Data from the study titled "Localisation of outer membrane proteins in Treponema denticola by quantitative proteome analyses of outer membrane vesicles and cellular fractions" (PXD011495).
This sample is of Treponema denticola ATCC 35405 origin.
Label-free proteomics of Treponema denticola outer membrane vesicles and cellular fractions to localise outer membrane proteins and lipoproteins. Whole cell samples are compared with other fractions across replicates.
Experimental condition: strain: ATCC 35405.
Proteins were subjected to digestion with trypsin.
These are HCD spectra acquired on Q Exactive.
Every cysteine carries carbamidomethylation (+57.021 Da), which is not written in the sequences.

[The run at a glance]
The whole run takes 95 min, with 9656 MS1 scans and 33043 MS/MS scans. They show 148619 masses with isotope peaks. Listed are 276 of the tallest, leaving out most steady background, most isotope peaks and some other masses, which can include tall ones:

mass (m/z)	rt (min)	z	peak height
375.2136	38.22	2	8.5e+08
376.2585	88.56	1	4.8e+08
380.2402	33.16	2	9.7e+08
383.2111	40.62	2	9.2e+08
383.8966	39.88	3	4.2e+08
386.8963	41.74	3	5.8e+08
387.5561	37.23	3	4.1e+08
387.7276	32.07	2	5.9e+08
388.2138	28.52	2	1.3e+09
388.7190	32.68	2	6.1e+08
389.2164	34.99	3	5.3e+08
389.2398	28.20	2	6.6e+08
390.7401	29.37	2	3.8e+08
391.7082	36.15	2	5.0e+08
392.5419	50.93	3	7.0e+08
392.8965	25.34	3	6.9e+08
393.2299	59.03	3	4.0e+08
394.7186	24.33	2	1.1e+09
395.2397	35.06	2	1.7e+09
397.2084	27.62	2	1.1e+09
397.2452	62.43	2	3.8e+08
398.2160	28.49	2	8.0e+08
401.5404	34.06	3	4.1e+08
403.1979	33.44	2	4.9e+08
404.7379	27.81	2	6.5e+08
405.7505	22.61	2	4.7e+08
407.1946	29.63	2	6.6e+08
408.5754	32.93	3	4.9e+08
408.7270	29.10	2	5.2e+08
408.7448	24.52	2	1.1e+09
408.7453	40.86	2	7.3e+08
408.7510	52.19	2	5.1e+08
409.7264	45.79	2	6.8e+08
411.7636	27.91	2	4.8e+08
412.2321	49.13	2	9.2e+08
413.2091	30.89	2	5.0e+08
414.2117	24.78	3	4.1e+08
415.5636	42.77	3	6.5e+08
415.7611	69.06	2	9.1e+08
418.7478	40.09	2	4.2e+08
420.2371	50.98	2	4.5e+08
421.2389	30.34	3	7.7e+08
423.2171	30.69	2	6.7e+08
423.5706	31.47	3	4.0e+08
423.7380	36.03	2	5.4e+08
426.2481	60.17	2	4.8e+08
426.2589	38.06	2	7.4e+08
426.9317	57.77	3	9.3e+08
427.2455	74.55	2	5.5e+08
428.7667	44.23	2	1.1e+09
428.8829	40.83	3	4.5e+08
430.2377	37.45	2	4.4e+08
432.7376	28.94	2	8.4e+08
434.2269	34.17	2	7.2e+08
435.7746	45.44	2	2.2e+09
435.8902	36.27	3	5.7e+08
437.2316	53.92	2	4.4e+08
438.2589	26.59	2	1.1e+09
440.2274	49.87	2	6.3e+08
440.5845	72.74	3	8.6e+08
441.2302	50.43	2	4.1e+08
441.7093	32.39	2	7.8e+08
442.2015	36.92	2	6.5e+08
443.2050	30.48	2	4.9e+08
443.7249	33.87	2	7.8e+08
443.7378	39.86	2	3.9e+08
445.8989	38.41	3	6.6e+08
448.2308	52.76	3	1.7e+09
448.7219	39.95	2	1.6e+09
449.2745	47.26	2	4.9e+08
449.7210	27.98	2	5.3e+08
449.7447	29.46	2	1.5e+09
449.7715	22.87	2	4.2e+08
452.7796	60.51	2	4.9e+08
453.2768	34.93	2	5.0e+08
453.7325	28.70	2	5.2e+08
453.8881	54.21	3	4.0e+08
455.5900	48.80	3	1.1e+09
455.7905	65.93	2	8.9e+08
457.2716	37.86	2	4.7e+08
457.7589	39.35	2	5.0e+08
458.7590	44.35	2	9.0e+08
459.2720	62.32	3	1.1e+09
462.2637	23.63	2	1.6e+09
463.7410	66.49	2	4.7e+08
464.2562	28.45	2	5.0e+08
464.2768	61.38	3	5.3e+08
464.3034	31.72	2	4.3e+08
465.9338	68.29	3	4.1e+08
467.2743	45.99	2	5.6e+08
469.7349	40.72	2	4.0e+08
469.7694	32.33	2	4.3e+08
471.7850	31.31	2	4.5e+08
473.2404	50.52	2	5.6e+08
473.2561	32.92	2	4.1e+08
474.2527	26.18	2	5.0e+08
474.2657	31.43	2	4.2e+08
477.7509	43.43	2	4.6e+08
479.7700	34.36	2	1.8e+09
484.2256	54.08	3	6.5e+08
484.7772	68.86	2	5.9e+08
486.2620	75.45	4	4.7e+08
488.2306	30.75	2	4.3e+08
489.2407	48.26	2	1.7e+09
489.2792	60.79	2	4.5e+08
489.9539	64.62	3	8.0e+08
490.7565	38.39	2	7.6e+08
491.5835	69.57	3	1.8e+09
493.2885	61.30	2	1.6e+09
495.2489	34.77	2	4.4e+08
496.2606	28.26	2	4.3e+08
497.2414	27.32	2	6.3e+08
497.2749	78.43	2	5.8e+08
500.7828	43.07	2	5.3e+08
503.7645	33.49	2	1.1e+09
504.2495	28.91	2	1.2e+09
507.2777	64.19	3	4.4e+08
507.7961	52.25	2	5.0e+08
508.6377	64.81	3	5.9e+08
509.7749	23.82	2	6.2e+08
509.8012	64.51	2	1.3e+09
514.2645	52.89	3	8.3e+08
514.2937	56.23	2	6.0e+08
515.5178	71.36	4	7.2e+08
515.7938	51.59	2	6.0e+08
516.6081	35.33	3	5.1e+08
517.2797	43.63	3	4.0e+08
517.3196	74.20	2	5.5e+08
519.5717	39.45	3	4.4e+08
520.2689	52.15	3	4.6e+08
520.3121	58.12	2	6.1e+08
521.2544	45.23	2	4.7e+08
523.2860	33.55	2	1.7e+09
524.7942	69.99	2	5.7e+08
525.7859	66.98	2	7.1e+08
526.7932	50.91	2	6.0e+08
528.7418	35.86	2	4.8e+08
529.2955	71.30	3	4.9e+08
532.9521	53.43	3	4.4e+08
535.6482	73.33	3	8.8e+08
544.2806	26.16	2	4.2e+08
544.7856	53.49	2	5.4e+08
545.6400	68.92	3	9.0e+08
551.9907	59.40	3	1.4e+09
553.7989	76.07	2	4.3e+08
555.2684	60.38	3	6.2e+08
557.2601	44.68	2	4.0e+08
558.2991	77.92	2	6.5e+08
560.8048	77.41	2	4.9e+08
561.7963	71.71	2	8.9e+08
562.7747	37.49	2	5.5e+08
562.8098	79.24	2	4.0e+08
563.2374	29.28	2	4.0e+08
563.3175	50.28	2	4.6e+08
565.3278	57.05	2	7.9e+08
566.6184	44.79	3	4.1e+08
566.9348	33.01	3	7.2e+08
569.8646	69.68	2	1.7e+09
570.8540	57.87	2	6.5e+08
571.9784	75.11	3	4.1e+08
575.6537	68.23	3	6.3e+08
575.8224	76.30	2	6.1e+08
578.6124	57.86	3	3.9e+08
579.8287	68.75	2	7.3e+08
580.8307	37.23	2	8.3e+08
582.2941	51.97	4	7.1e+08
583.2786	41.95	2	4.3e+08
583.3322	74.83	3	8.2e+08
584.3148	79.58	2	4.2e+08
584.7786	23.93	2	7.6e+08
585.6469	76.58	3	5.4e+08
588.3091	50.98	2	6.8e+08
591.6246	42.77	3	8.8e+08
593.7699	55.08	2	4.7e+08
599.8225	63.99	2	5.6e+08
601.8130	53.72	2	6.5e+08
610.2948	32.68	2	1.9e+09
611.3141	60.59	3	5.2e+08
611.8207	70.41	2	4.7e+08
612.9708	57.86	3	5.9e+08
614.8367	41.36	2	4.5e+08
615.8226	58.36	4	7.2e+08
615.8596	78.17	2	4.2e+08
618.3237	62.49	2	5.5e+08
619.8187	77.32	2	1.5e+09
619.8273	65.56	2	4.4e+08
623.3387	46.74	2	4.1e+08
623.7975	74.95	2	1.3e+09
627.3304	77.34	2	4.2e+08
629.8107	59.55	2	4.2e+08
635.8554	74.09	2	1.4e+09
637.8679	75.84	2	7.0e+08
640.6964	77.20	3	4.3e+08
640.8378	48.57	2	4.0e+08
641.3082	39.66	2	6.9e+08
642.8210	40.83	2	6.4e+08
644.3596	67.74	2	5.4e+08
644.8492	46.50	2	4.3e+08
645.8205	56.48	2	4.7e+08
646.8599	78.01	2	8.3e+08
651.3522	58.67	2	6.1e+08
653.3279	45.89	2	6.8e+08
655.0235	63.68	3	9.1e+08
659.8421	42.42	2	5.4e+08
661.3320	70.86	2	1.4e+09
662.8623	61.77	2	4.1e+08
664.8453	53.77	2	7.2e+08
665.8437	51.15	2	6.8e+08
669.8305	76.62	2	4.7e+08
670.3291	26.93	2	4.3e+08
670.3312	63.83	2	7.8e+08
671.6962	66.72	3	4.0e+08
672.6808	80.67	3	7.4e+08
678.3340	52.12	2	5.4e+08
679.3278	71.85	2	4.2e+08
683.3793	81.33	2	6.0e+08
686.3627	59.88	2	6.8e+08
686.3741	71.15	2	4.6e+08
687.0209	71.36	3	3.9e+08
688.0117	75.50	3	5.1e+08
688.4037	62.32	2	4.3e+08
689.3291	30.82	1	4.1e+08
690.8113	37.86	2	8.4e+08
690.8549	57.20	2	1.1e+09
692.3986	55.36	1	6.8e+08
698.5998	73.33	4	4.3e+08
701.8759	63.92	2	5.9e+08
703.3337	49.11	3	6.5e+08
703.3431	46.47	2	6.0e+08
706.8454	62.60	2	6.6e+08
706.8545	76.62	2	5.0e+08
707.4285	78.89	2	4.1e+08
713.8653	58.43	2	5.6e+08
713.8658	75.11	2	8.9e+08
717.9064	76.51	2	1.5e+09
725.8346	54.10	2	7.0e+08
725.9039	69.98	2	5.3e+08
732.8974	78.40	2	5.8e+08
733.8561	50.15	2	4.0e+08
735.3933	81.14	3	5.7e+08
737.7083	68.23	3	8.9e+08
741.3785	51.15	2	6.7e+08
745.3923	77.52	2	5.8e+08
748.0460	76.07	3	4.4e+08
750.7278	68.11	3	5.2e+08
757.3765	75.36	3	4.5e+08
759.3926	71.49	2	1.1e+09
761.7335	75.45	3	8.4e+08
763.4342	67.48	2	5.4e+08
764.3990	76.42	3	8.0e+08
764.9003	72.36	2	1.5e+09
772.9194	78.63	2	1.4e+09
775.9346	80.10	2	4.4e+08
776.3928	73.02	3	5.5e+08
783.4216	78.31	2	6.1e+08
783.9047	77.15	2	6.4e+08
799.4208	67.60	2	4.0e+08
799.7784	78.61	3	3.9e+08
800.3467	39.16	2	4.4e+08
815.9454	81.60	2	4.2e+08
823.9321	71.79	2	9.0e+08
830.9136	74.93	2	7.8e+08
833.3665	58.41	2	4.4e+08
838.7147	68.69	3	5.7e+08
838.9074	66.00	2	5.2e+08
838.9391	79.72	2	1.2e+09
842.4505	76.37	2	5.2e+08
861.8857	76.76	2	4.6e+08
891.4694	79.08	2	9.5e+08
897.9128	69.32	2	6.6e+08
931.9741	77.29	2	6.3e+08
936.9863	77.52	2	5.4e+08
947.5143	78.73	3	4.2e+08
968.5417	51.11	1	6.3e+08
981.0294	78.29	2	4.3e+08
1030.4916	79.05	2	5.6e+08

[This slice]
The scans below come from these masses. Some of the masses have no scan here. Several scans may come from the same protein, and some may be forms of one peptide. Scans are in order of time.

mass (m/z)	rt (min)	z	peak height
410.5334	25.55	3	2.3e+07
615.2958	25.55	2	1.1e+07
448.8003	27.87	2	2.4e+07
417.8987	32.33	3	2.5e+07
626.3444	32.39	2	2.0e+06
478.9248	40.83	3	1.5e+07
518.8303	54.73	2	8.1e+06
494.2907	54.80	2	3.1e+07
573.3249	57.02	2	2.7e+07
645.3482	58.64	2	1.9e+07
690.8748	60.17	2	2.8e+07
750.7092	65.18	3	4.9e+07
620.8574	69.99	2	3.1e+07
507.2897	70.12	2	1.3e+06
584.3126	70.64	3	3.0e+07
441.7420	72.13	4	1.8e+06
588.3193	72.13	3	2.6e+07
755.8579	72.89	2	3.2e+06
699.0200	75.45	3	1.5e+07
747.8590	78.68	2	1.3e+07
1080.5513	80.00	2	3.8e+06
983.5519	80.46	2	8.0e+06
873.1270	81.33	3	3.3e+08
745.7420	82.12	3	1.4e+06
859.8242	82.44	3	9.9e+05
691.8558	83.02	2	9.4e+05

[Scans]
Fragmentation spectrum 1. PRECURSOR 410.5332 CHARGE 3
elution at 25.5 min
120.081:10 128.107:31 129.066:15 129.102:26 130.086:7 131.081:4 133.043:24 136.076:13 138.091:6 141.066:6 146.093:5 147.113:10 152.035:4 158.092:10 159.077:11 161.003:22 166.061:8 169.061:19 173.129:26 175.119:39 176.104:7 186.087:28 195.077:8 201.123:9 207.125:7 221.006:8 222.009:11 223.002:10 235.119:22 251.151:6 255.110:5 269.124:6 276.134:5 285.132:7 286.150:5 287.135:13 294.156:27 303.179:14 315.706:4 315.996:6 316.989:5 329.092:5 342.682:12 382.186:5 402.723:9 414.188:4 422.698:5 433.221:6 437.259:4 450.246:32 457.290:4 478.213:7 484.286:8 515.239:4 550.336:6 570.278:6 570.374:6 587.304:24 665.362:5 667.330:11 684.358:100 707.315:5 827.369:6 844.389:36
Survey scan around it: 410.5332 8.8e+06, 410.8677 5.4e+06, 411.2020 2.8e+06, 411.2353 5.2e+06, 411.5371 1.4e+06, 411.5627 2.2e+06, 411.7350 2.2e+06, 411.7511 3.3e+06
Best match: VTGQCPHFQR
Confidence in the match: very strong, 99%
From: AMP-binding enzyme family protein (TDE_1742, Q73LX0)
Assignments:
684.358	y5
175.119	y1
844.389	y6
450.246	y3
186.087	internal GQ
294.156	y4++
173.129	a2
587.304	y4
133.043	immonium C(cam)
235.119	internal PH
303.179	y2
287.135	internal TGQ
342.682	y5++
159.077	internal TG
667.330	y5-NH3
120.081	immonium F
158.092	y1-NH3
201.123	b2
478.213	y7-NH3++
207.125	internal PH-CO
433.221	y3-NH3
141.066	internal TG-H2O
570.278	y4-NH3
269.124	internal TGQ-H2O
827.369	y6-NH3
422.698	y6++
382.186	internal PHF
286.150	y2-NH3
276.134	internal FQ
131.081	internal TG-CO
515.239	y8++
414.188	y6-NH3++

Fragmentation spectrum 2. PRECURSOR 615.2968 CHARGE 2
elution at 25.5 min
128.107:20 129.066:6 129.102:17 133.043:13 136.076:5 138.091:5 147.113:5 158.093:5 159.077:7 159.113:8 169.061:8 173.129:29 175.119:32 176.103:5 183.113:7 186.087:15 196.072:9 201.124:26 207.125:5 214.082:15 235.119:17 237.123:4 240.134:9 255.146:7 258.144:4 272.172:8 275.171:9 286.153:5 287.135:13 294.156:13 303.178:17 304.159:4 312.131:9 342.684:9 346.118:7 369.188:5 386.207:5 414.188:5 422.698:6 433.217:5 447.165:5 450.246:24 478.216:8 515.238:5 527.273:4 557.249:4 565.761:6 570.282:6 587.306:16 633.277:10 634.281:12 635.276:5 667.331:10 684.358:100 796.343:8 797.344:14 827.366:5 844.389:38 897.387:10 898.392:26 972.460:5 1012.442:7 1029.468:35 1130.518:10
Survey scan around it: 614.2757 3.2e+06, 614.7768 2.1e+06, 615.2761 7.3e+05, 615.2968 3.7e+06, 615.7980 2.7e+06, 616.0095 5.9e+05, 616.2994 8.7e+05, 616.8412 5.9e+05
Same neutral mass as scan 1, in a different charge state and at about the same time. The peaks in common include that scan's y2, y3, y4, y5, y5++, y6, y6++ and y8++.
Best match: VTGQCPHFQR
Confidence in the match: very strong, 99%
From: AMP-binding enzyme family protein (TDE_1742, Q73LX0)
Assignments:
684.358	y5
844.389	y6
1029.468	y8
175.119	y1
173.129	a2
201.124	b2
450.246	y3
235.119	internal PH
303.178	y2
587.306	y4
186.087	internal GQ
133.043	immonium C(cam)
287.135	internal TGQ
667.331	y5-NH3
1130.518	y9
240.134	b3-H2O
342.684	y5++
478.216	y7-NH3++
183.113	b2-H2O
159.077	internal TG
1012.442	y8-NH3
346.118	internal GQC
565.761	y9++
422.698	y6++
570.282	y4-NH3
515.238	y8++
447.165	internal TGQC
207.125	internal PH-CO
386.207	b4
286.153	y2-NH3
158.093	y1-NH3
433.217	y3-NH3
827.366	y6-NH3
414.188	y6-NH3++
258.144	b3
557.249	y9-NH3++

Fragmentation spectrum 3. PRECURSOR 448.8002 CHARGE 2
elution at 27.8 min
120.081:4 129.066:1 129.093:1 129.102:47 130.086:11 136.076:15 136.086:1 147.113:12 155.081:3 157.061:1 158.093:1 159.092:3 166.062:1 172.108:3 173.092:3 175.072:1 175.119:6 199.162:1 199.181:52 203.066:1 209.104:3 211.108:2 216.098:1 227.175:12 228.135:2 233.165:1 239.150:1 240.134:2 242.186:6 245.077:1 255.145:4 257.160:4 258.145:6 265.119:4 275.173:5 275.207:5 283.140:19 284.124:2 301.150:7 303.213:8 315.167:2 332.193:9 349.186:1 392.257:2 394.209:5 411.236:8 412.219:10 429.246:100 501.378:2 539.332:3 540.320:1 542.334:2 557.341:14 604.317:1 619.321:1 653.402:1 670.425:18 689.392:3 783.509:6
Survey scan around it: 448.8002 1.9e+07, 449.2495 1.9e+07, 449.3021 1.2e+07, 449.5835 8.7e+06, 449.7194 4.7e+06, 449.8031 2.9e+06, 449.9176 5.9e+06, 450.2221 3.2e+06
Best match: IILKPGQK
Confidence in the match: very strong, 99%
From: AMP-binding enzyme family protein (TDE_1742, Q73LX0)
Assignments:
429.246	y4
199.181	a2
129.102	y1-H2O
283.140	internal PGQ
670.425	y6
557.341	y5
227.175	b2
147.113	y1
130.086	y1-NH3
412.219	y4-NH3
332.193	y3
411.236	y4-H2O
258.145	y2-NH3
783.509	y7
242.186	internal LK
275.173	y2
257.160	y2-H2O
155.081	internal PG
315.167	y3-NH3
392.257	y7++
653.402	y6-NH3
540.320	y5-NH3

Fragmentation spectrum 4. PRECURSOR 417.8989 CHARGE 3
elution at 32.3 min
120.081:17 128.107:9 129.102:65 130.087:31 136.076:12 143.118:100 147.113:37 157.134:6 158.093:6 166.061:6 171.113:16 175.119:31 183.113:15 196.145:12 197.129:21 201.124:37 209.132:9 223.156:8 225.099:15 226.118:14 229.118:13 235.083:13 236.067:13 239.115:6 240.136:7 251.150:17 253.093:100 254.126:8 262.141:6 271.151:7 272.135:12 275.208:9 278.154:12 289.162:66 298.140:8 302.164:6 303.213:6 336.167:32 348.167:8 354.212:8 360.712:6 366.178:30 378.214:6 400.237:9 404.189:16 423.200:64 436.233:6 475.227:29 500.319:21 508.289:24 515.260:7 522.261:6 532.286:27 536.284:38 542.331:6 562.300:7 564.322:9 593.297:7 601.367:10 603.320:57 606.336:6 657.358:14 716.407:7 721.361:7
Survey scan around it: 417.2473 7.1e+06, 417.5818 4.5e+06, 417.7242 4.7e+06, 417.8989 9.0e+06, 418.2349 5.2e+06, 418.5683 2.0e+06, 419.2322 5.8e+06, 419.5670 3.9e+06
Best match: DHIGLIADNRK
Confidence in the match: very strong, 99%
From: AMP-binding enzyme family protein (TDE_1742, Q73LX0)
Assignments:
253.093	b2
129.102	y1-H2O
423.200	b4
603.320	y5
536.284	b5
147.113	y1
130.087	y1-NH3
366.178	b3
532.286	y4
508.289	a5
225.099	a2
235.083	b2-H2O
209.132	y3++
348.167	b3-H2O
515.260	y4-NH3
716.407	y6
302.164	y5++
303.213	y2

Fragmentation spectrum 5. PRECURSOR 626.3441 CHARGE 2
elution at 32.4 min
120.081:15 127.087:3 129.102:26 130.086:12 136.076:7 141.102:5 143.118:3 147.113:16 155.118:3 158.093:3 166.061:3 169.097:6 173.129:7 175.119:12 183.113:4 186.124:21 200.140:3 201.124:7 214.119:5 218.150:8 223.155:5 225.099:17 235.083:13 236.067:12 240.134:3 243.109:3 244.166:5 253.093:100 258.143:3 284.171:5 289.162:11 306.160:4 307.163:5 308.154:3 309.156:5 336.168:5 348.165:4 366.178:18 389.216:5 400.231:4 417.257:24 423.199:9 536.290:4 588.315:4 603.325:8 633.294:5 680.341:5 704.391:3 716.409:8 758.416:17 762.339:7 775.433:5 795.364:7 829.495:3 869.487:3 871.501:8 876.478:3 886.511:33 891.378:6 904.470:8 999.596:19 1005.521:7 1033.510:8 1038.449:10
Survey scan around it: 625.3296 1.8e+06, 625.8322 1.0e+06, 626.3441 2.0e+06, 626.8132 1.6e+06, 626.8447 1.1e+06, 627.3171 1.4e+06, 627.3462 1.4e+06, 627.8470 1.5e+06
Same neutral mass as scan 4, at another charge and at about the same time. Shared peaks include scan 4's b2, b3, b4, y1, y5 and y6.
Best match: DHIGLIADNRK
Confidence in the match: very strong, 99%
From: AMP-binding enzyme family protein (TDE_1742, Q73LX0)
Assignments:
253.093	b2
886.511	y8
129.102	y1-H2O
417.257	y3
999.596	y9
366.178	b3
225.099	a2
147.113	y1
235.083	b2-H2O
130.086	y1-NH3
423.199	b4
716.409	y6
603.325	y5
400.231	y3-NH3
348.165	b3-H2O
829.495	y7
869.487	y8-NH3
Another precursor seems to contribute: NVFEESQNER (2+), giving y1 175.119, b2 214.119, y5 633.294, y6 762.339, y7 891.378, y8 1038.449

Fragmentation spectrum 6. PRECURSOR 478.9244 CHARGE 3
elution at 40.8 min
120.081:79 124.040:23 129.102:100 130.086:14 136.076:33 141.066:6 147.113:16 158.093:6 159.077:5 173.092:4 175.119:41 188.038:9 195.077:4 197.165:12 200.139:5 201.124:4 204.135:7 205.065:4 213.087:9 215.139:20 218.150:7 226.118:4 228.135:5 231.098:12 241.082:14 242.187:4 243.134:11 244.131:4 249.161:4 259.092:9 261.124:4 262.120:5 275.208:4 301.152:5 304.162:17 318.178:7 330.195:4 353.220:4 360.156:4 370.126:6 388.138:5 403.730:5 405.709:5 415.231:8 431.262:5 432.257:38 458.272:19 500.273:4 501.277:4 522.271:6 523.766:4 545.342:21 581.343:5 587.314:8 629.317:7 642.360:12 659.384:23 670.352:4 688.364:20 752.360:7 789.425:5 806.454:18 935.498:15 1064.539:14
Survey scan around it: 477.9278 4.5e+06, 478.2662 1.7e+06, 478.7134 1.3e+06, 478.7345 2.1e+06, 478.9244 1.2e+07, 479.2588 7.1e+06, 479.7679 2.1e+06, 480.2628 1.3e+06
Best match: KLEEEFNLKER
Confidence in the match: very strong, 99%
From: AMP-binding enzyme family protein (TDE_1742, Q73LX0)
Assignments:
120.081	immonium F
175.119	y1
432.257	y3
659.384	y5
545.342	y4
215.139	internal LE-CO
806.454	y6
304.162	y2
935.498	y7
241.082	internal EE-H2O
1064.539	y8
642.360	y5-NH3
231.098	internal EE-CO
243.134	internal LE
259.092	internal EE
415.231	y3-NH3
629.317	b5
158.093	y1-NH3
370.126	internal EEE-H2O
789.425	y6-NH3
262.120	internal FN
388.138	internal EEE
228.135	internal NL
200.139	internal NL-CO
403.730	y6++
353.220	b3-H2O
330.195	y5++
242.187	b2
523.766	y8-H2O++
500.273	b4

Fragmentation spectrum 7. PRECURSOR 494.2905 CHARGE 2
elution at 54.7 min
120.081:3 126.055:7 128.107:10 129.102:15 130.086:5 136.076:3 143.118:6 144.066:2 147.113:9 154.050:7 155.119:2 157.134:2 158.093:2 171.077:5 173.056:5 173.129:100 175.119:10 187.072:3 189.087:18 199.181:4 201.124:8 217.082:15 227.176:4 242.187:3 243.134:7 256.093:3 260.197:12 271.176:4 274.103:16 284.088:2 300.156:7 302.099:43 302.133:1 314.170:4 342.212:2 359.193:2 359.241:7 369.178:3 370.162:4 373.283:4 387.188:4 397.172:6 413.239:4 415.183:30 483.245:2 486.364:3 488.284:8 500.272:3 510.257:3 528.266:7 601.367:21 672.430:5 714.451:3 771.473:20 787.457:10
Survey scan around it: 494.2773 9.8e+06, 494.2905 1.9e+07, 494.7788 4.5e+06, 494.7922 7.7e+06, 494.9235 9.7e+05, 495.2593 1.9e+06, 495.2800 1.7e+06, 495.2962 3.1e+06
Best match: TVDGELILK
Confidence in the match: strong, 95%
From: AMP-binding enzyme family protein (TDE_1742, Q73LX0)
Assignments:
173.129	a2
302.099	internal DGE
415.183	internal DGEL
129.102	y1-H2O
260.197	y2
787.457	y7
147.113	y1
201.124	b2
300.156	internal GEL
130.086	y1-NH3
672.430	y6
373.283	y3
413.239	internal GELI
486.364	y4
242.187	y2-H2O
284.088	internal DGE-H2O

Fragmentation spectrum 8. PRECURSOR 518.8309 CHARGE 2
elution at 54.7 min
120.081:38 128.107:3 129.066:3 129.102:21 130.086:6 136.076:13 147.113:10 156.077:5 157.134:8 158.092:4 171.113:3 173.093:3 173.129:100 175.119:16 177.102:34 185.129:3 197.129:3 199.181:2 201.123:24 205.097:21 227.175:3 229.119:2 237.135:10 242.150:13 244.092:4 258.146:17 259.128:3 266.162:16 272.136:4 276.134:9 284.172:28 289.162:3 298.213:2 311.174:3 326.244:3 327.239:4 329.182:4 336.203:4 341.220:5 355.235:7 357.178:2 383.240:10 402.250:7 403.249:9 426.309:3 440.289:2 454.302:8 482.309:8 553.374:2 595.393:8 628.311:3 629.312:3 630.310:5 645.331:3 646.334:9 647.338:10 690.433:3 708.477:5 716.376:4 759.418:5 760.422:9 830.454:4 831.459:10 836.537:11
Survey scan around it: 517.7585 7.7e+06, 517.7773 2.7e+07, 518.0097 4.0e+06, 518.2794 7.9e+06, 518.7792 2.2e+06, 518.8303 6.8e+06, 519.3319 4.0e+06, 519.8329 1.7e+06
Best match: SLGALIVVHK
Confidence in the match: very strong, 99%
From: AMP-binding enzyme family protein (TDE_1742, Q73LX0)
Assignments:
173.129	a2
284.172	y2
201.123	b2
129.102	y1-H2O
258.146	b3
266.162	y2-H2O
242.150	internal LGA
836.537	y8
383.240	y3
147.113	y1
482.309	y4
595.393	y5
355.235	internal LGAL
130.086	y1-NH3
708.477	y6
329.182	b4
336.203	internal VVH
311.174	b4-H2O
326.244	internal LIV
298.213	internal ALI

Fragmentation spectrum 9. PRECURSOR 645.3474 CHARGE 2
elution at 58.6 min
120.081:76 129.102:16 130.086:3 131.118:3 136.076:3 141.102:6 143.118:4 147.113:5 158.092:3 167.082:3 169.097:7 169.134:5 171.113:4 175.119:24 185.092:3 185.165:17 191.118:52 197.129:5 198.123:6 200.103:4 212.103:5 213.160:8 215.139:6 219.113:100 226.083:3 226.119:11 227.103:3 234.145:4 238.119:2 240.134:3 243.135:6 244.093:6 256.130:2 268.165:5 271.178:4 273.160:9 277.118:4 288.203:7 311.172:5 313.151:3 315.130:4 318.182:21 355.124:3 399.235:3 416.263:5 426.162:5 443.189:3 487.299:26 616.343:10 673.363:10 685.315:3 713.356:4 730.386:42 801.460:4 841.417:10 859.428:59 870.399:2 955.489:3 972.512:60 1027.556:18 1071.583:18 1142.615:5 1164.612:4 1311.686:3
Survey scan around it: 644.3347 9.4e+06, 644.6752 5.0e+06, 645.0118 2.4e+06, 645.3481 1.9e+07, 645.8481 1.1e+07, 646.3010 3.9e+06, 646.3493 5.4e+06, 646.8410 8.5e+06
Best match: FAVLENEAQIR
Confidence in the match: very strong, 99%
From: AMP-binding enzyme family protein (TDE_1742, Q73LX0)
Assignments:
219.113	b2
120.081	immonium F
972.512	y8
859.428	y7
191.118	a2
730.386	y6
487.299	y4
175.119	y1
318.182	b3
1071.583	y9
185.165	internal VL-CO
616.343	y5
841.417	y7-H2O
213.160	internal VL
288.203	y2
244.093	internal EN
243.135	internal LE
215.139	internal LE-CO
1142.615	y10
416.263	y3
713.356	y6-NH3
271.178	y2-NH3
200.103	internal AQ
171.113	internal AV
315.130	internal NEA
143.118	internal AV-CO
158.092	y1-NH3
226.083	internal EN-H2O
443.189	internal NEAQ
955.489	y8-NH3
399.235	y3-NH3

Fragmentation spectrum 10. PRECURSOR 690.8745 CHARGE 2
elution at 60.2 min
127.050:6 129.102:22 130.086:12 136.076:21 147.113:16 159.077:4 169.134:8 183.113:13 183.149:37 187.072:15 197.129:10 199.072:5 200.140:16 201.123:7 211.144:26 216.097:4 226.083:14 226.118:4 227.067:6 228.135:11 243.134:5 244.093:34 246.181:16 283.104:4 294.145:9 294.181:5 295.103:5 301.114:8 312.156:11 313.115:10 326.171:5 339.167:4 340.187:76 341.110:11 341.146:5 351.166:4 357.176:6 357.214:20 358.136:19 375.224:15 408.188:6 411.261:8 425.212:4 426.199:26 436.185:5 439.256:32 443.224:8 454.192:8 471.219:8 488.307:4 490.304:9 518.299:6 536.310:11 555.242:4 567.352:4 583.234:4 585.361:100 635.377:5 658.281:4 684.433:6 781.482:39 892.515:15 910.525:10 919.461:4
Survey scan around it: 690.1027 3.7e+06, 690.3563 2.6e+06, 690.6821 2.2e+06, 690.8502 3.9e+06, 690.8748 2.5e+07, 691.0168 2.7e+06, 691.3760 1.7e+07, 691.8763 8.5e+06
Best match: GGENIEPVPIEVK
Confidence in the match: very strong, 99%
From: AMP-binding enzyme family protein (TDE_1742, Q73LX0)
Assignments:
585.361	y5
340.187	internal IEP
781.482	y7
183.149	internal PI-CO
244.093	b3
439.256	internal IEPV
211.144	internal PI
129.102	y1-H2O
357.214	y3-H2O
358.136	b4
246.181	y2
147.113	y1
200.140	internal NI-CO
892.515	y8-H2O
375.224	y3
187.072	internal GE
226.083	b3-H2O
130.086	y1-NH3
341.110	b4-NH3
228.135	internal NI
536.310	internal PVPIE
910.525	y8
197.129	internal PV
169.134	internal PV-CO
301.114	internal GEN
443.224	a5
471.219	b5
454.192	b5-NH3
357.176	internal ENI
684.433	y6
326.171	internal EPV
635.377	internal PVPIEV
294.181	internal PVP
243.134	internal IE
283.104	internal GEN-H2O
488.307	y4
567.352	y5-H2O
583.234	b6-NH3
339.167	internal ENI-H2O
159.077	internal GE-CO
216.097	a3

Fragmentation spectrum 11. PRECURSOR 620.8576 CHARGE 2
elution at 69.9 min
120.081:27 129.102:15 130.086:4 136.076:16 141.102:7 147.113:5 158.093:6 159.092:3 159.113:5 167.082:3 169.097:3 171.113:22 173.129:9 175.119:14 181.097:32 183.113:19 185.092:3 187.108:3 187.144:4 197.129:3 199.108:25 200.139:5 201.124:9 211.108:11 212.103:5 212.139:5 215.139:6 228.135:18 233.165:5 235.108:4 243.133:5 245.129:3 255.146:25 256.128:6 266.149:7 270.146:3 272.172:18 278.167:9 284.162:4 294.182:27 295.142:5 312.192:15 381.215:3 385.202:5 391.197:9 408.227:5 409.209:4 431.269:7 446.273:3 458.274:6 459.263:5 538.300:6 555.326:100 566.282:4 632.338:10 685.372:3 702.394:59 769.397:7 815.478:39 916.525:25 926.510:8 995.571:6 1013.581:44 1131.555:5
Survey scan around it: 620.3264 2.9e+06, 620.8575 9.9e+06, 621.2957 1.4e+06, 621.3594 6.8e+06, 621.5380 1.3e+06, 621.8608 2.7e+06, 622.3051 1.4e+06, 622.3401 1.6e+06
Best match: INPTLFPSVPR
Confidence in the match: very strong, 99%
From: AMP-binding enzyme family protein (TDE_1742, Q73LX0)
Assignments:
555.326	y5
702.394	y6
1013.581	y9
815.478	y7
181.097	internal PT-H2O
120.081	immonium F
294.182	internal PTL-H2O
199.108	internal PT
916.525	y8
255.146	y2-NH3
171.113	internal PT-CO
272.172	y2
228.135	b2
312.192	internal PTL
175.119	y1
211.108	b2-NH3
278.167	y5++
266.149	internal PSV-H2O
538.300	y5-NH3
215.139	internal TL
995.571	y9-H2O
458.274	y4
158.093	y1-NH3
159.113	internal SV-CO
459.263	internal PTLF
408.227	b4-H2O
200.139	a2
212.103	internal NP
284.162	internal PSV
409.209	b4-NH3
187.144	internal TL-CO
197.129	internal VP
169.097	internal SV-H2O
167.082	internal PS-H2O
381.215	internal PSVP
245.129	internal FP
685.372	y6-NH3
185.092	internal PS
187.108	internal SV

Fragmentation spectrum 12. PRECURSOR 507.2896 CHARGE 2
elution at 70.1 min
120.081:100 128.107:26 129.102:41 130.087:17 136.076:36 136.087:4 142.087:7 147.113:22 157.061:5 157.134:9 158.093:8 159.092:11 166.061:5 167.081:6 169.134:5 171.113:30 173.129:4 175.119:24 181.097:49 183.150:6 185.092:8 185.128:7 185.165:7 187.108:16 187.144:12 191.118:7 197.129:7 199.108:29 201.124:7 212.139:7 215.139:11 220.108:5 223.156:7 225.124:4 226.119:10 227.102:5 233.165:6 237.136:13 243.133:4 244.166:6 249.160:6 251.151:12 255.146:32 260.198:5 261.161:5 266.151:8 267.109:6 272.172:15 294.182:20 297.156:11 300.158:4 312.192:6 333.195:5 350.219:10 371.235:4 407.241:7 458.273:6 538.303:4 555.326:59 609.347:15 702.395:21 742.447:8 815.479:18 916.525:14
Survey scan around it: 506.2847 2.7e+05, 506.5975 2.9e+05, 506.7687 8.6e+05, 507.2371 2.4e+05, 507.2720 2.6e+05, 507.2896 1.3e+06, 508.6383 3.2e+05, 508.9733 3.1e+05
Against scan 11, the neutral mass is about 227.14 Da lighter. Recurring here: scan 11's y1, y2, y4, y5, y6, y7 and y8.
Best match: PTLFPSVPR
Confidence in the match: strong, 90%
From: AMP-binding enzyme family protein (TDE_1742, Q73LX0)
Assignments:
120.081	immonium F
555.326	y5
181.097	b2-H2O
255.146	y2-NH3
171.113	a2
199.108	b2
175.119	y1
702.395	y6
294.182	b3-H2O
815.479	y7
187.108	internal SV
272.172	y2
916.525	y8
187.144	internal TL-CO
215.139	internal TL
158.093	y1-NH3
185.092	internal PS
197.129	internal VP
167.081	internal PS-H2O
458.273	y4
312.192	b3
233.165	internal LF-CO
261.161	internal LF
169.134	internal VP-CO
538.303	b5-H2O

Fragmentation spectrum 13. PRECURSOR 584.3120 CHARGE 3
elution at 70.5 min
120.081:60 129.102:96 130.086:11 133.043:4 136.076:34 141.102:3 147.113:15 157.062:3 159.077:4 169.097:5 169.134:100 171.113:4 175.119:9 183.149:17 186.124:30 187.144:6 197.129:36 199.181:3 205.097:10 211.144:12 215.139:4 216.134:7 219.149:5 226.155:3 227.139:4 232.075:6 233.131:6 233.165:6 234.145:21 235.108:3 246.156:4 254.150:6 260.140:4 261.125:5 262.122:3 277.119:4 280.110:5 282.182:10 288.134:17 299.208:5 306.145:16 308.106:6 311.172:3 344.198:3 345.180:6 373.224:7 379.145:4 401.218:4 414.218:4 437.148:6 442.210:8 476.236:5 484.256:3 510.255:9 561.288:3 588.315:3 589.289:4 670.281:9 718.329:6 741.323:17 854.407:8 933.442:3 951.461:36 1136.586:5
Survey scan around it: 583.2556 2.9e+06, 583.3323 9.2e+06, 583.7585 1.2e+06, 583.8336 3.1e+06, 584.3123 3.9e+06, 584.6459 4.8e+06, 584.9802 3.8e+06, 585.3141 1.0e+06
Best match: PVFGTLGKPLACFESK
Confidence in the match: very strong, 99%
From: AMP-binding enzyme family protein (TDE_1742, Q73LX0)
Assignments:
169.134	a2
129.102	y1-H2O
120.081	immonium F
197.129	b2
951.461	y8
186.124	internal GK
234.145	y2
741.323	y6
183.149	internal PL-CO
288.134	internal FGT-H2O
306.145	internal FGT
147.113	y1
211.144	internal PL
130.086	y1-NH3
282.182	internal PLA
205.097	internal FG
510.255	y4
670.281	y5
442.210	internal PLAC
854.407	y7
216.134	y2-H2O
373.224	a4
232.075	internal AC
308.106	internal CF
437.148	internal CFE
187.144	internal TL-CO
345.180	y3-H2O
299.208	internal LGK
280.110	internal CF-CO
1136.586	y10
476.236	y8++
159.077	internal GT
401.218	b4
215.139	internal TL
277.119	internal FE
133.043	immonium C(cam)
171.113	internal LG
379.145	internal ACF
226.155	internal KP
933.442	y8-H2O
484.256	b5-H2O
344.198	b3

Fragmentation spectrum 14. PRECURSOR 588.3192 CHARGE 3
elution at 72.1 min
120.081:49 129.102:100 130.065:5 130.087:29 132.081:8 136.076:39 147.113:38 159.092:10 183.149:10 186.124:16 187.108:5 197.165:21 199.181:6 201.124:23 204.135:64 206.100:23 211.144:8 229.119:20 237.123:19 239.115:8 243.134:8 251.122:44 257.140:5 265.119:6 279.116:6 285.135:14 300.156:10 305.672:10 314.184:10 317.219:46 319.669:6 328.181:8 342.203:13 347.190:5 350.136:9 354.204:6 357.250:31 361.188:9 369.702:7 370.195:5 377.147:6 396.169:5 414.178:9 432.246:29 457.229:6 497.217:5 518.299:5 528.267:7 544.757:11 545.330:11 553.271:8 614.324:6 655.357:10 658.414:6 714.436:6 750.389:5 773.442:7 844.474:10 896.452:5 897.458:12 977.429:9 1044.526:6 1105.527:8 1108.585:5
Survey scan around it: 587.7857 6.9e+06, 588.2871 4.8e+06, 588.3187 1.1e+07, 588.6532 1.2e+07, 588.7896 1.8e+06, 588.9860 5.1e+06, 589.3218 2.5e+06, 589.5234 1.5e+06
Best match: KIEFHTYADIIDLGK
Confidence in the match: very strong, 99%
From: AMP-binding enzyme family protein (TDE_1742, Q73LX0)
Assignments:
129.102	y1-H2O
204.135	y2
120.081	immonium F
317.219	y3
136.076	immonium Y
147.113	y1
432.246	y4
130.087	y1-NH3
201.124	internal DI-CO
229.119	internal DI
237.123	internal TY-CO
186.124	y2-H2O
285.135	internal FH
342.203	internal DII
545.330	y5
544.757	b9-NH3++
655.357	b5
300.156	internal ADI
844.474	y8
350.136	internal YAD
414.178	internal EFH
328.181	b5++
553.271	b9++
239.115	internal HT
1105.527	b9
243.134	internal IE
369.702	b6-H2O++
773.442	y7
658.414	y6
354.204	b3-NH3
457.229	internal DIID
614.324	y11-H2O++
319.669	b5-NH3++
265.119	internal TY
1108.585	y10
187.108	y2-NH3
370.195	b6-NH3++
396.169	internal EFH-H2O
518.299	b4
257.140	internal FH-CO

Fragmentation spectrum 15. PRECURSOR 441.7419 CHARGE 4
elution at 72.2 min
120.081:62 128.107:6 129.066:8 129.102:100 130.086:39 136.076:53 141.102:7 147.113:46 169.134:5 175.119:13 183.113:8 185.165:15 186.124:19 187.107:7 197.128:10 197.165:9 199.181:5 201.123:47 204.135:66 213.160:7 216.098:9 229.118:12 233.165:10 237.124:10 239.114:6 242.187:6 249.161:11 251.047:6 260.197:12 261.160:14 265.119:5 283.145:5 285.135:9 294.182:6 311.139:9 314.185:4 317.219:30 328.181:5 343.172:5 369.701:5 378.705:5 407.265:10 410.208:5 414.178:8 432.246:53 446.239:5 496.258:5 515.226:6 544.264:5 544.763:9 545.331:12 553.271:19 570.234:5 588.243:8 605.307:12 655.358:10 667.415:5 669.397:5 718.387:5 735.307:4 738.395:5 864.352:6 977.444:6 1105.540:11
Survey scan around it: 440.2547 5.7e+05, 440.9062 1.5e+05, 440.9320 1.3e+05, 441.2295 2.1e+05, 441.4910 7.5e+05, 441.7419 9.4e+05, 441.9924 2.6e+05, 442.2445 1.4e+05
Best match: KIEFHTYADIIDLGK as its M+1 isotope
Confidence in the match: very strong, 99%
From: AMP-binding enzyme family protein (TDE_1742, Q73LX0)
Assignments:
129.102	y1-H2O
204.135	y2
120.081	immonium F
136.076	immonium Y
432.246	y4
201.123	internal DI-CO
147.113	y1
130.086	y1-NH3
317.219	y3
553.271	b9++
186.124	y2-H2O
229.118	internal DI
545.331	y5
1105.540	b9
237.124	internal TY-CO
655.358	b5
285.135	internal FH
544.763	b9-H2O++ isotope
414.178	internal EFH
187.107	y2-NH3
515.226	internal EFHT
242.187	b2
239.114	internal HT
378.705	b6++
544.264	b9-H2O++
738.395	b6-H2O
328.181	b5++
369.701	b6-H2O++
265.119	internal TY

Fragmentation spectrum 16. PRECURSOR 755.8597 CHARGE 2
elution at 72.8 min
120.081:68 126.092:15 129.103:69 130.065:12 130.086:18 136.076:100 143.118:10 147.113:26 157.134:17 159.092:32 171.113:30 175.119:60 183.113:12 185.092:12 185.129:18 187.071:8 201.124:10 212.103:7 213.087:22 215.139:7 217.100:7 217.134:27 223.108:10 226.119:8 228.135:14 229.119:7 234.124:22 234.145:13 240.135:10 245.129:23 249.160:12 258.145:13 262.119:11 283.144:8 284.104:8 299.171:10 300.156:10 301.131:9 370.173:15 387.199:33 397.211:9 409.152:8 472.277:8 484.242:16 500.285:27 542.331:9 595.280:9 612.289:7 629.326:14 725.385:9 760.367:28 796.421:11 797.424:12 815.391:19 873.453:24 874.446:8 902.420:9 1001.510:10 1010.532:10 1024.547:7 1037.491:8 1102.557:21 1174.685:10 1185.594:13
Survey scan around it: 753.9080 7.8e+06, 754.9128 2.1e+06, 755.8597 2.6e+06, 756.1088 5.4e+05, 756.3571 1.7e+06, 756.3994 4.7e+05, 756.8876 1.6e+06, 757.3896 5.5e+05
Best match: NFM[+15.9949]TQLMELPDR
Confidence in the match: very strong, 99%
From: AMP-binding enzyme family protein (TDE_1742, Q73LX0)
Assignments:
120.081	immonium F
175.119	y1
387.199	y3
760.367	y6
500.285	y4
873.453	y7
234.124	a2
1102.557	y9
370.173	y3-NH3
629.326	y5
1185.594	y10-CH4SO
262.119	b2
1001.510	y8
409.152	b3

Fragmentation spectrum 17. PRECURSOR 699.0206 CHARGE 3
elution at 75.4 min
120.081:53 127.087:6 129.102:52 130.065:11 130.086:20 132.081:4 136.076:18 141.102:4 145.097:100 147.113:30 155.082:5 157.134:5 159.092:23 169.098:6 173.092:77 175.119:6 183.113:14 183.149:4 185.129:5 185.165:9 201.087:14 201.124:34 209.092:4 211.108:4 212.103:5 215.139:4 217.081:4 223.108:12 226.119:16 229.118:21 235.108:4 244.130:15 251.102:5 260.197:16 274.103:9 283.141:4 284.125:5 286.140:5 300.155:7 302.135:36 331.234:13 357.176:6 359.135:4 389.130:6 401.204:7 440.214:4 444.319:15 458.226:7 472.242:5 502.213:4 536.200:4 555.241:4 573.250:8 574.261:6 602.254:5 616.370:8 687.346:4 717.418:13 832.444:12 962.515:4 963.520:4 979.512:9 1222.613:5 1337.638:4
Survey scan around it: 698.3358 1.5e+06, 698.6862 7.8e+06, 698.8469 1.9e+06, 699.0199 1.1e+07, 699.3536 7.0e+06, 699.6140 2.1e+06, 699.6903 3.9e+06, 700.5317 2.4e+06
Best match: TAEVIDKDGWFDTGDLAIK as its M+1 isotope
Confidence in the match: very strong, 99%
From: AMP-binding enzyme family protein (TDE_1742, Q73LX0)
Assignments:
145.097	a2
173.092	b2
120.081	immonium F
129.102	y1-H2O
302.135	b3
201.124	internal EV-CO
147.113	y1
159.092	immonium W
229.118	internal EV
130.086	y1-NH3
260.197	y2
444.319	y4
244.130	internal DK
201.087	internal AE
331.234	y3
717.418	y7
832.444	y8
979.512	y9
274.103	internal DTG
616.370	y6
300.155	internal AEV
401.204	b4
357.176	internal GDLA
389.130	internal DTGD
155.082	b2-H2O
185.129	internal LA
286.140	internal GDL
284.125	b3-H2O
1222.613	y11
472.242	internal IDKD
157.134	internal LA-CO
217.081	internal DT
359.135	internal DGW
211.108	internal EV-H2O
1337.638	y12

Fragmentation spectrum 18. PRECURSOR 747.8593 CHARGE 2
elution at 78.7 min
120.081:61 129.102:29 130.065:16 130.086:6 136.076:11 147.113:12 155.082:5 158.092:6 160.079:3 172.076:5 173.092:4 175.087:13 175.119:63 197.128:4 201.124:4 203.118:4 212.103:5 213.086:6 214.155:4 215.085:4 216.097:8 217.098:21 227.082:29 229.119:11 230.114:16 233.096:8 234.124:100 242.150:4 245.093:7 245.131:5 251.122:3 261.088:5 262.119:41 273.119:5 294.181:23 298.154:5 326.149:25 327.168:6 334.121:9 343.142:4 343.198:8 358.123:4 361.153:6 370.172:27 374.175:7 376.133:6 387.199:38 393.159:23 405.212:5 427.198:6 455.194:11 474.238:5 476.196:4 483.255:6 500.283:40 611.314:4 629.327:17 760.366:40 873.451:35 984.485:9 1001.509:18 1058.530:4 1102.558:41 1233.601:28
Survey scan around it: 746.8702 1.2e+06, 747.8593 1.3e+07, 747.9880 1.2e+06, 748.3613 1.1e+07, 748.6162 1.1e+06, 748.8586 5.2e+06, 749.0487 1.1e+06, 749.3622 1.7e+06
Against scan 16, the neutral mass is about 16.00 Da lighter. Recurring here: that scan's y1, y3, y4, y5, y6, y7, y8 and y9. Shifted by that mass: scan 16's b3 to 393.159.
Best match: NFMTQLMELPDR
Confidence in the match: very strong, 99%
From: AMP-binding enzyme family protein (TDE_1742, Q73LX0)
Assignments:
234.124	a2
175.119	y1
120.081	immonium F
262.119	b2
1102.558	y9
760.366	y6
500.283	y4
387.199	y3
873.451	y7
1233.601	y10
370.172	y3-NH3
393.159	b3
1001.509	y8
629.327	y5
230.114	internal TQ
984.485	y8-NH3
233.096	internal MT
343.198	internal TQL
245.093	b2-NH3
374.175	internal LME
376.133	b3-NH3
483.255	y4-NH3
213.086	internal PD
361.153	internal MTQ
158.092	y1-NH3
212.103	internal TQ-H2O
474.238	internal MTQL
273.119	y2-NH3
245.131	internal LM
343.142	internal MTQ-H2O
242.150	internal QL
611.314	y5-H2O
214.155	internal QL-CO
476.196	b4-H2O
215.085	internal MT-H2O

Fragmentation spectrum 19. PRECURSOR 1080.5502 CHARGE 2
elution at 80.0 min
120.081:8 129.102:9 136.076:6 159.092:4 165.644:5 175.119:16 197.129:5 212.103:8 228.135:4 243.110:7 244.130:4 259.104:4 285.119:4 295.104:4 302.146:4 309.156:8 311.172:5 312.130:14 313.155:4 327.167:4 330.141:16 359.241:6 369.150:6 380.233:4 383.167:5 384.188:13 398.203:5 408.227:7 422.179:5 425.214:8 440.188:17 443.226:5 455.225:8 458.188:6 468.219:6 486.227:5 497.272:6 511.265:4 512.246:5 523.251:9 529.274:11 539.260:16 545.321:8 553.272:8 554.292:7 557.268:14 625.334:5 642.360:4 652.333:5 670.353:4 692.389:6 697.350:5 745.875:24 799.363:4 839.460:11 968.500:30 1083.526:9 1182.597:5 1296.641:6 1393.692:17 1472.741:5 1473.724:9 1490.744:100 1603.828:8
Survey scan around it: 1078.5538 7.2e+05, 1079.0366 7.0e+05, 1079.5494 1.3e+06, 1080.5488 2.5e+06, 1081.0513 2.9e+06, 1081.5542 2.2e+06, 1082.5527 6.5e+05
Best match: AGVSGGGALPPNVDEFFWAIR
Confidence in the match: very strong, 99%
From: AMP-binding enzyme family protein (TDE_1742, Q73LX0)
Assignments:
1490.744	y12
968.500	y7
745.875	y12++
1393.692	y11
175.119	y1
539.260	b8-H2O
557.268	b8
529.274	a8
839.460	y6
523.251	internal PPNVD
1473.724	y12-NH3
1083.526	y8
120.081	immonium F
1603.828	y13
309.156	internal PPN
212.103	internal PN
545.321	y4
408.227	internal PPNV
243.110	internal GGGA
1296.641	y10
468.219	b7-H2O
359.241	y3
458.188	internal NVDE
692.389	y5
486.227	b7
1182.597	y9
697.350	y11++
311.172	internal PNV
1472.741	y12-H2O
159.092	immonium W
228.135	b3
259.104	internal SGGG
244.130	internal GVS
642.360	a9
670.353	b9

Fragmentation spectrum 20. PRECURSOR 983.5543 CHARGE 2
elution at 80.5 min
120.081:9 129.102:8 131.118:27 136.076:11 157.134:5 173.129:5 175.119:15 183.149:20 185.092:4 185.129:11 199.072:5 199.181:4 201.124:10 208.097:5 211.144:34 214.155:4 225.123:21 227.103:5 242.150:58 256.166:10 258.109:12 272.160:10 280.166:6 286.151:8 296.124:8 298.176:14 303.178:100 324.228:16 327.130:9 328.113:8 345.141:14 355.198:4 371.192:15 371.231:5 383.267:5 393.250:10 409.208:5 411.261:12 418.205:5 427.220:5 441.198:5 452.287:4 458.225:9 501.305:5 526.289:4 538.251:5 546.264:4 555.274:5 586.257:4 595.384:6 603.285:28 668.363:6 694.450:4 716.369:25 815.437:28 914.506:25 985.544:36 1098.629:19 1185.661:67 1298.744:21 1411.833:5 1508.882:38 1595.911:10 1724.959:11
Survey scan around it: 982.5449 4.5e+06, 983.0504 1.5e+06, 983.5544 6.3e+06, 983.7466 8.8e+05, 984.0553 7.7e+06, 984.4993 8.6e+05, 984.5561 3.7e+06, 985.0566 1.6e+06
Best match: LQESPLISLAVVLGQDQR
Confidence in the match: very strong, 99%
From: AMP-binding enzyme family protein (TDE_1742, Q73LX0)
Assignments:
303.178	y2
1185.661	y11
242.150	b2
1508.882	y14
985.544	y9
211.144	internal PL
603.285	y5
815.437	y7
716.369	y6
914.506	y8
225.123	b2-NH3
1298.744	y12
183.149	internal PL-CO
1098.629	y10
324.228	internal PLI
371.192	b3
175.119	y1
298.176	internal SPL
345.141	internal QES
258.109	internal QE
411.261	internal SPLI
185.129	internal LA
1724.959	y16
272.160	internal SLA
201.124	internal IS
1595.911	y15
327.130	internal QES-H2O
458.225	b4
286.151	y2-NH3
280.166	internal SPL-H2O
668.363	b6
595.384	internal PLISLA
383.267	internal LAVV
1411.833	y13
173.129	internal IS-CO
427.220	internal ESPL
555.274	b5
157.134	internal LA-CO
371.231	internal SLAV
538.251	b5-NH3
441.198	b4-NH3
418.205	y3
586.257	y5-NH3
185.092	internal SP
546.264	y4
214.155	a2

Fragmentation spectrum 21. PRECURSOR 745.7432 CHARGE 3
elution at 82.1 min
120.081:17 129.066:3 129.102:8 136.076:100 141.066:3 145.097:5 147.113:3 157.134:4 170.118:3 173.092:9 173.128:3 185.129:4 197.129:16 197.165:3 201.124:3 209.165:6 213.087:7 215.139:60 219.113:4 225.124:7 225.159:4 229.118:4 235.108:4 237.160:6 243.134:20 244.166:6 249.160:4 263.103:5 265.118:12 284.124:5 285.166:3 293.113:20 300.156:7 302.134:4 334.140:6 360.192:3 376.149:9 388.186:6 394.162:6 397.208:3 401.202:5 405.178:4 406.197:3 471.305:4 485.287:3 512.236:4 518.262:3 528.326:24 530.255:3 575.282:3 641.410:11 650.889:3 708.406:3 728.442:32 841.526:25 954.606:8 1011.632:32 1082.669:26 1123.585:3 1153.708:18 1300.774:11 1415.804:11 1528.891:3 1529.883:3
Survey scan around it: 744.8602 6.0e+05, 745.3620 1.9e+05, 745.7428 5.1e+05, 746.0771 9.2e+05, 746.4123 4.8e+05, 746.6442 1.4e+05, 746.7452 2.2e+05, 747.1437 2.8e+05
Best match: ELYETALDFAAGLLSIGARPK
Confidence in the match: very strong, 99%
From: AMP-binding enzyme family protein (TDE_1742, Q73LX0)
Assignments:
136.076	immonium Y
215.139	a2
728.442	y7
1011.632	y10
1082.669	y11
841.526	y8
528.326	y5
293.113	internal YE
243.134	b2
1153.708	y12
120.081	immonium F
265.118	internal YE-CO
1300.774	y13
641.410	y6
1415.804	y14
376.149	internal YET-H2O
173.092	internal TA
954.606	y9
129.102	y1-H2O
300.156	internal ALD
225.124	b2-H2O
334.140	internal DFA
394.162	internal YET
244.166	y2
388.186	b3-H2O
401.202	internal TALD
263.103	internal DF
284.124	internal ETA-H2O
145.097	internal TA-CO
235.108	internal DF-CO
229.118	internal LD
405.178	internal DFAA
219.113	internal FA
302.134	internal ETA
157.134	internal AL-CO
185.129	internal AL
471.305	y4
201.124	internal LS
147.113	y1
129.066	internal AG
708.406	y14++
650.889	y13++
173.128	internal LS-CO
406.197	b3
285.166	internal GAR
1529.883	y15 isotope
1528.891	y15

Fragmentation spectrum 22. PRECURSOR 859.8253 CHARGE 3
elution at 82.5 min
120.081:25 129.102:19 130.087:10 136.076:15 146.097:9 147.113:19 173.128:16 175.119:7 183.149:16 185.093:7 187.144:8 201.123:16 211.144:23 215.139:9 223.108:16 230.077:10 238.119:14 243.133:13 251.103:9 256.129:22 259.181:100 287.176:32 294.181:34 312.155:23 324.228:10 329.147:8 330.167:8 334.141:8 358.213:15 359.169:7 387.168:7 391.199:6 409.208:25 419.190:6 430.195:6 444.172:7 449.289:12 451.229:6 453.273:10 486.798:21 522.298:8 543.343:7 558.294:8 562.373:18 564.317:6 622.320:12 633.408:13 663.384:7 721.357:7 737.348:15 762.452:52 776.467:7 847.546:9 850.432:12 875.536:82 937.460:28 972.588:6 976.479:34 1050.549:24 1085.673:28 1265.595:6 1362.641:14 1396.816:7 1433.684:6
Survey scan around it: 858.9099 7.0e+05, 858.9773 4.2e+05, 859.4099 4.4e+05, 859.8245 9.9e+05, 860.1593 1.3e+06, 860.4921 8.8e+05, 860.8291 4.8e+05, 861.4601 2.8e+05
Best match: VLVHLAEIPLLESIISIDNVDFK
Confidence in the match: very strong, 99%
From: AMP-binding enzyme family protein (TDE_1742, Q73LX0)
Assignments:
875.536	b8
762.452	b7
294.181	y2
1085.673	b10
937.460	y8
120.081	immonium F
409.208	y3
1050.549	y9
211.144	internal IP
312.155	internal LES-H2O
486.798	b9++
147.113	y1
129.102	y1-H2O
562.373	b5
173.128	internal SI-CO
183.149	internal IP-CO
201.123	internal SI
737.348	y6
243.133	internal EI
633.408	b6
622.320	y5
449.289	b4
850.432	y7
230.077	internal DN
130.087	y1-NH3
453.273	internal EIPL
324.228	internal IPL
215.139	internal EI-CO
847.546	a8
330.167	internal LES
329.147	internal DNV
1396.816	b13-H2O
444.172	internal DNVD
543.343	b10++
430.195	internal SIDN
391.199	y3-H2O
451.229	internal HLAE
972.588	b9

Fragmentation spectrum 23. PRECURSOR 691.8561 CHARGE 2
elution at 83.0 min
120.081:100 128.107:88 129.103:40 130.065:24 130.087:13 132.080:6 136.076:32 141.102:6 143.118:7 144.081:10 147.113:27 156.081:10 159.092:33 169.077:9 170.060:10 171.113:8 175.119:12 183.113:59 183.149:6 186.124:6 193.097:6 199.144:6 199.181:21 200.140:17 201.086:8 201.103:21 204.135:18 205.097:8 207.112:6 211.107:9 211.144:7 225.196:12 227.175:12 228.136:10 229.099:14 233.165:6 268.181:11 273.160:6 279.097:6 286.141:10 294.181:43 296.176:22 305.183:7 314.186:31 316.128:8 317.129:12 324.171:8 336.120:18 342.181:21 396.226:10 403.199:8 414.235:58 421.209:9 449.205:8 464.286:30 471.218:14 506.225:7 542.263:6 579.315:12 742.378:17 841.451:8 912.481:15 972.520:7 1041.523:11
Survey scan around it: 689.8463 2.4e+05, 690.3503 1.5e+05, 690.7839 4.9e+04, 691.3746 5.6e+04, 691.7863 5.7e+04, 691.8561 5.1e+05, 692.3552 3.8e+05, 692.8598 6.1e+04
Best match: [+42.0106]-IWEAVYDGIFK
Confidence in the match: strong, 90%
From: AMP-binding enzyme family protein (TDE_1742, Q73LX0)
Assignments:
120.081	immonium F
128.107	a1
294.181	y2
129.103	y1-H2O
159.092	immonium W
136.076	immonium Y
314.186	a2
464.286	y4
147.113	y1
342.181	b2
336.120	internal YDG
742.378	y6
912.481	y8
130.087	y1-NH3
579.315	y5
1041.523	y9
286.141	internal DGI
324.171	b2-H2O
171.113	internal AV
449.205	internal AVYD
201.086	internal EA
316.128	internal WE
841.451	y7
143.118	internal AV-CO
279.097	internal YD
542.263	b4

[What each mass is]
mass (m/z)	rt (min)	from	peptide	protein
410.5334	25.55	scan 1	VTGQCPHFQR	AMP-binding enzyme family protein (Q73LX0)
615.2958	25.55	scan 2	VTGQCPHFQR	AMP-binding enzyme family protein (Q73LX0)
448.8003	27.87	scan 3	IILKPGQK	AMP-binding enzyme family protein (Q73LX0)
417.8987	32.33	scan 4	DHIGLIADNRK	AMP-binding enzyme family protein (Q73LX0)
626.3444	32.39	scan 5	DHIGLIADNRK	AMP-binding enzyme family protein (Q73LX0)
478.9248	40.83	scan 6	KLEEEFNLKER	AMP-binding enzyme family protein (Q73LX0)
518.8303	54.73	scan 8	SLGALIVVHK	AMP-binding enzyme family protein (Q73LX0)
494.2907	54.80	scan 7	TVDGELILK	AMP-binding enzyme family protein (Q73LX0)
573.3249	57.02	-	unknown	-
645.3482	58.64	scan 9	FAVLENEAQIR	AMP-binding enzyme family protein (Q73LX0)
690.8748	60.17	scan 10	GGENIEPVPIEVK	AMP-binding enzyme family protein (Q73LX0)
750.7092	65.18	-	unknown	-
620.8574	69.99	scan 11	INPTLFPSVPR	AMP-binding enzyme family protein (Q73LX0)
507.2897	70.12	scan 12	PTLFPSVPR	AMP-binding enzyme family protein (Q73LX0)
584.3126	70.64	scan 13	PVFGTLGKPLACFESK	AMP-binding enzyme family protein (Q73LX0)
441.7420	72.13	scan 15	KIEFHTYADIIDLGK as its M+1 isotope	AMP-binding enzyme family protein (Q73LX0)
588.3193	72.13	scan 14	KIEFHTYADIIDLGK	AMP-binding enzyme family protein (Q73LX0)
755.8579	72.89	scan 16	NFM[+15.9949]TQLMELPDR	AMP-binding enzyme family protein (Q73LX0)
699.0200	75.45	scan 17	TAEVIDKDGWFDTGDLAIK as its M+1 isotope	AMP-binding enzyme family protein (Q73LX0)
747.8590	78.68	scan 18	NFMTQLMELPDR	AMP-binding enzyme family protein (Q73LX0)
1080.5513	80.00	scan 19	AGVSGGGALPPNVDEFFWAIR	AMP-binding enzyme family protein (Q73LX0)
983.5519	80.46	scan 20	LQESPLISLAVVLGQDQR	AMP-binding enzyme family protein (Q73LX0)
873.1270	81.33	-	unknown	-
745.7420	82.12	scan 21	ELYETALDFAAGLLSIGARPK	AMP-binding enzyme family protein (Q73LX0)
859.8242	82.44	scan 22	VLVHLAEIPLLESIISIDNVDFK	AMP-binding enzyme family protein (Q73LX0)
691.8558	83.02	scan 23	[+42.0106]-IWEAVYDGIFK	AMP-binding enzyme family protein (Q73LX0)

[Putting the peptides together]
- Scans 1, 2, 3, 4, 5, 6, 7, 8, 9, 10, 11, 12, 13, 14, 15, 16, 17, 18, 19, 20, 21, 22 and 23: 19 peptides of AMP-binding enzyme family protein (TDE_1742, Q73LX0). These scans cover residues 41-72, 111-121, 123-171, 215-234, 277-298, 328-337, 379-399, 423-438, 473-500 and 511-551 of its 641 residues.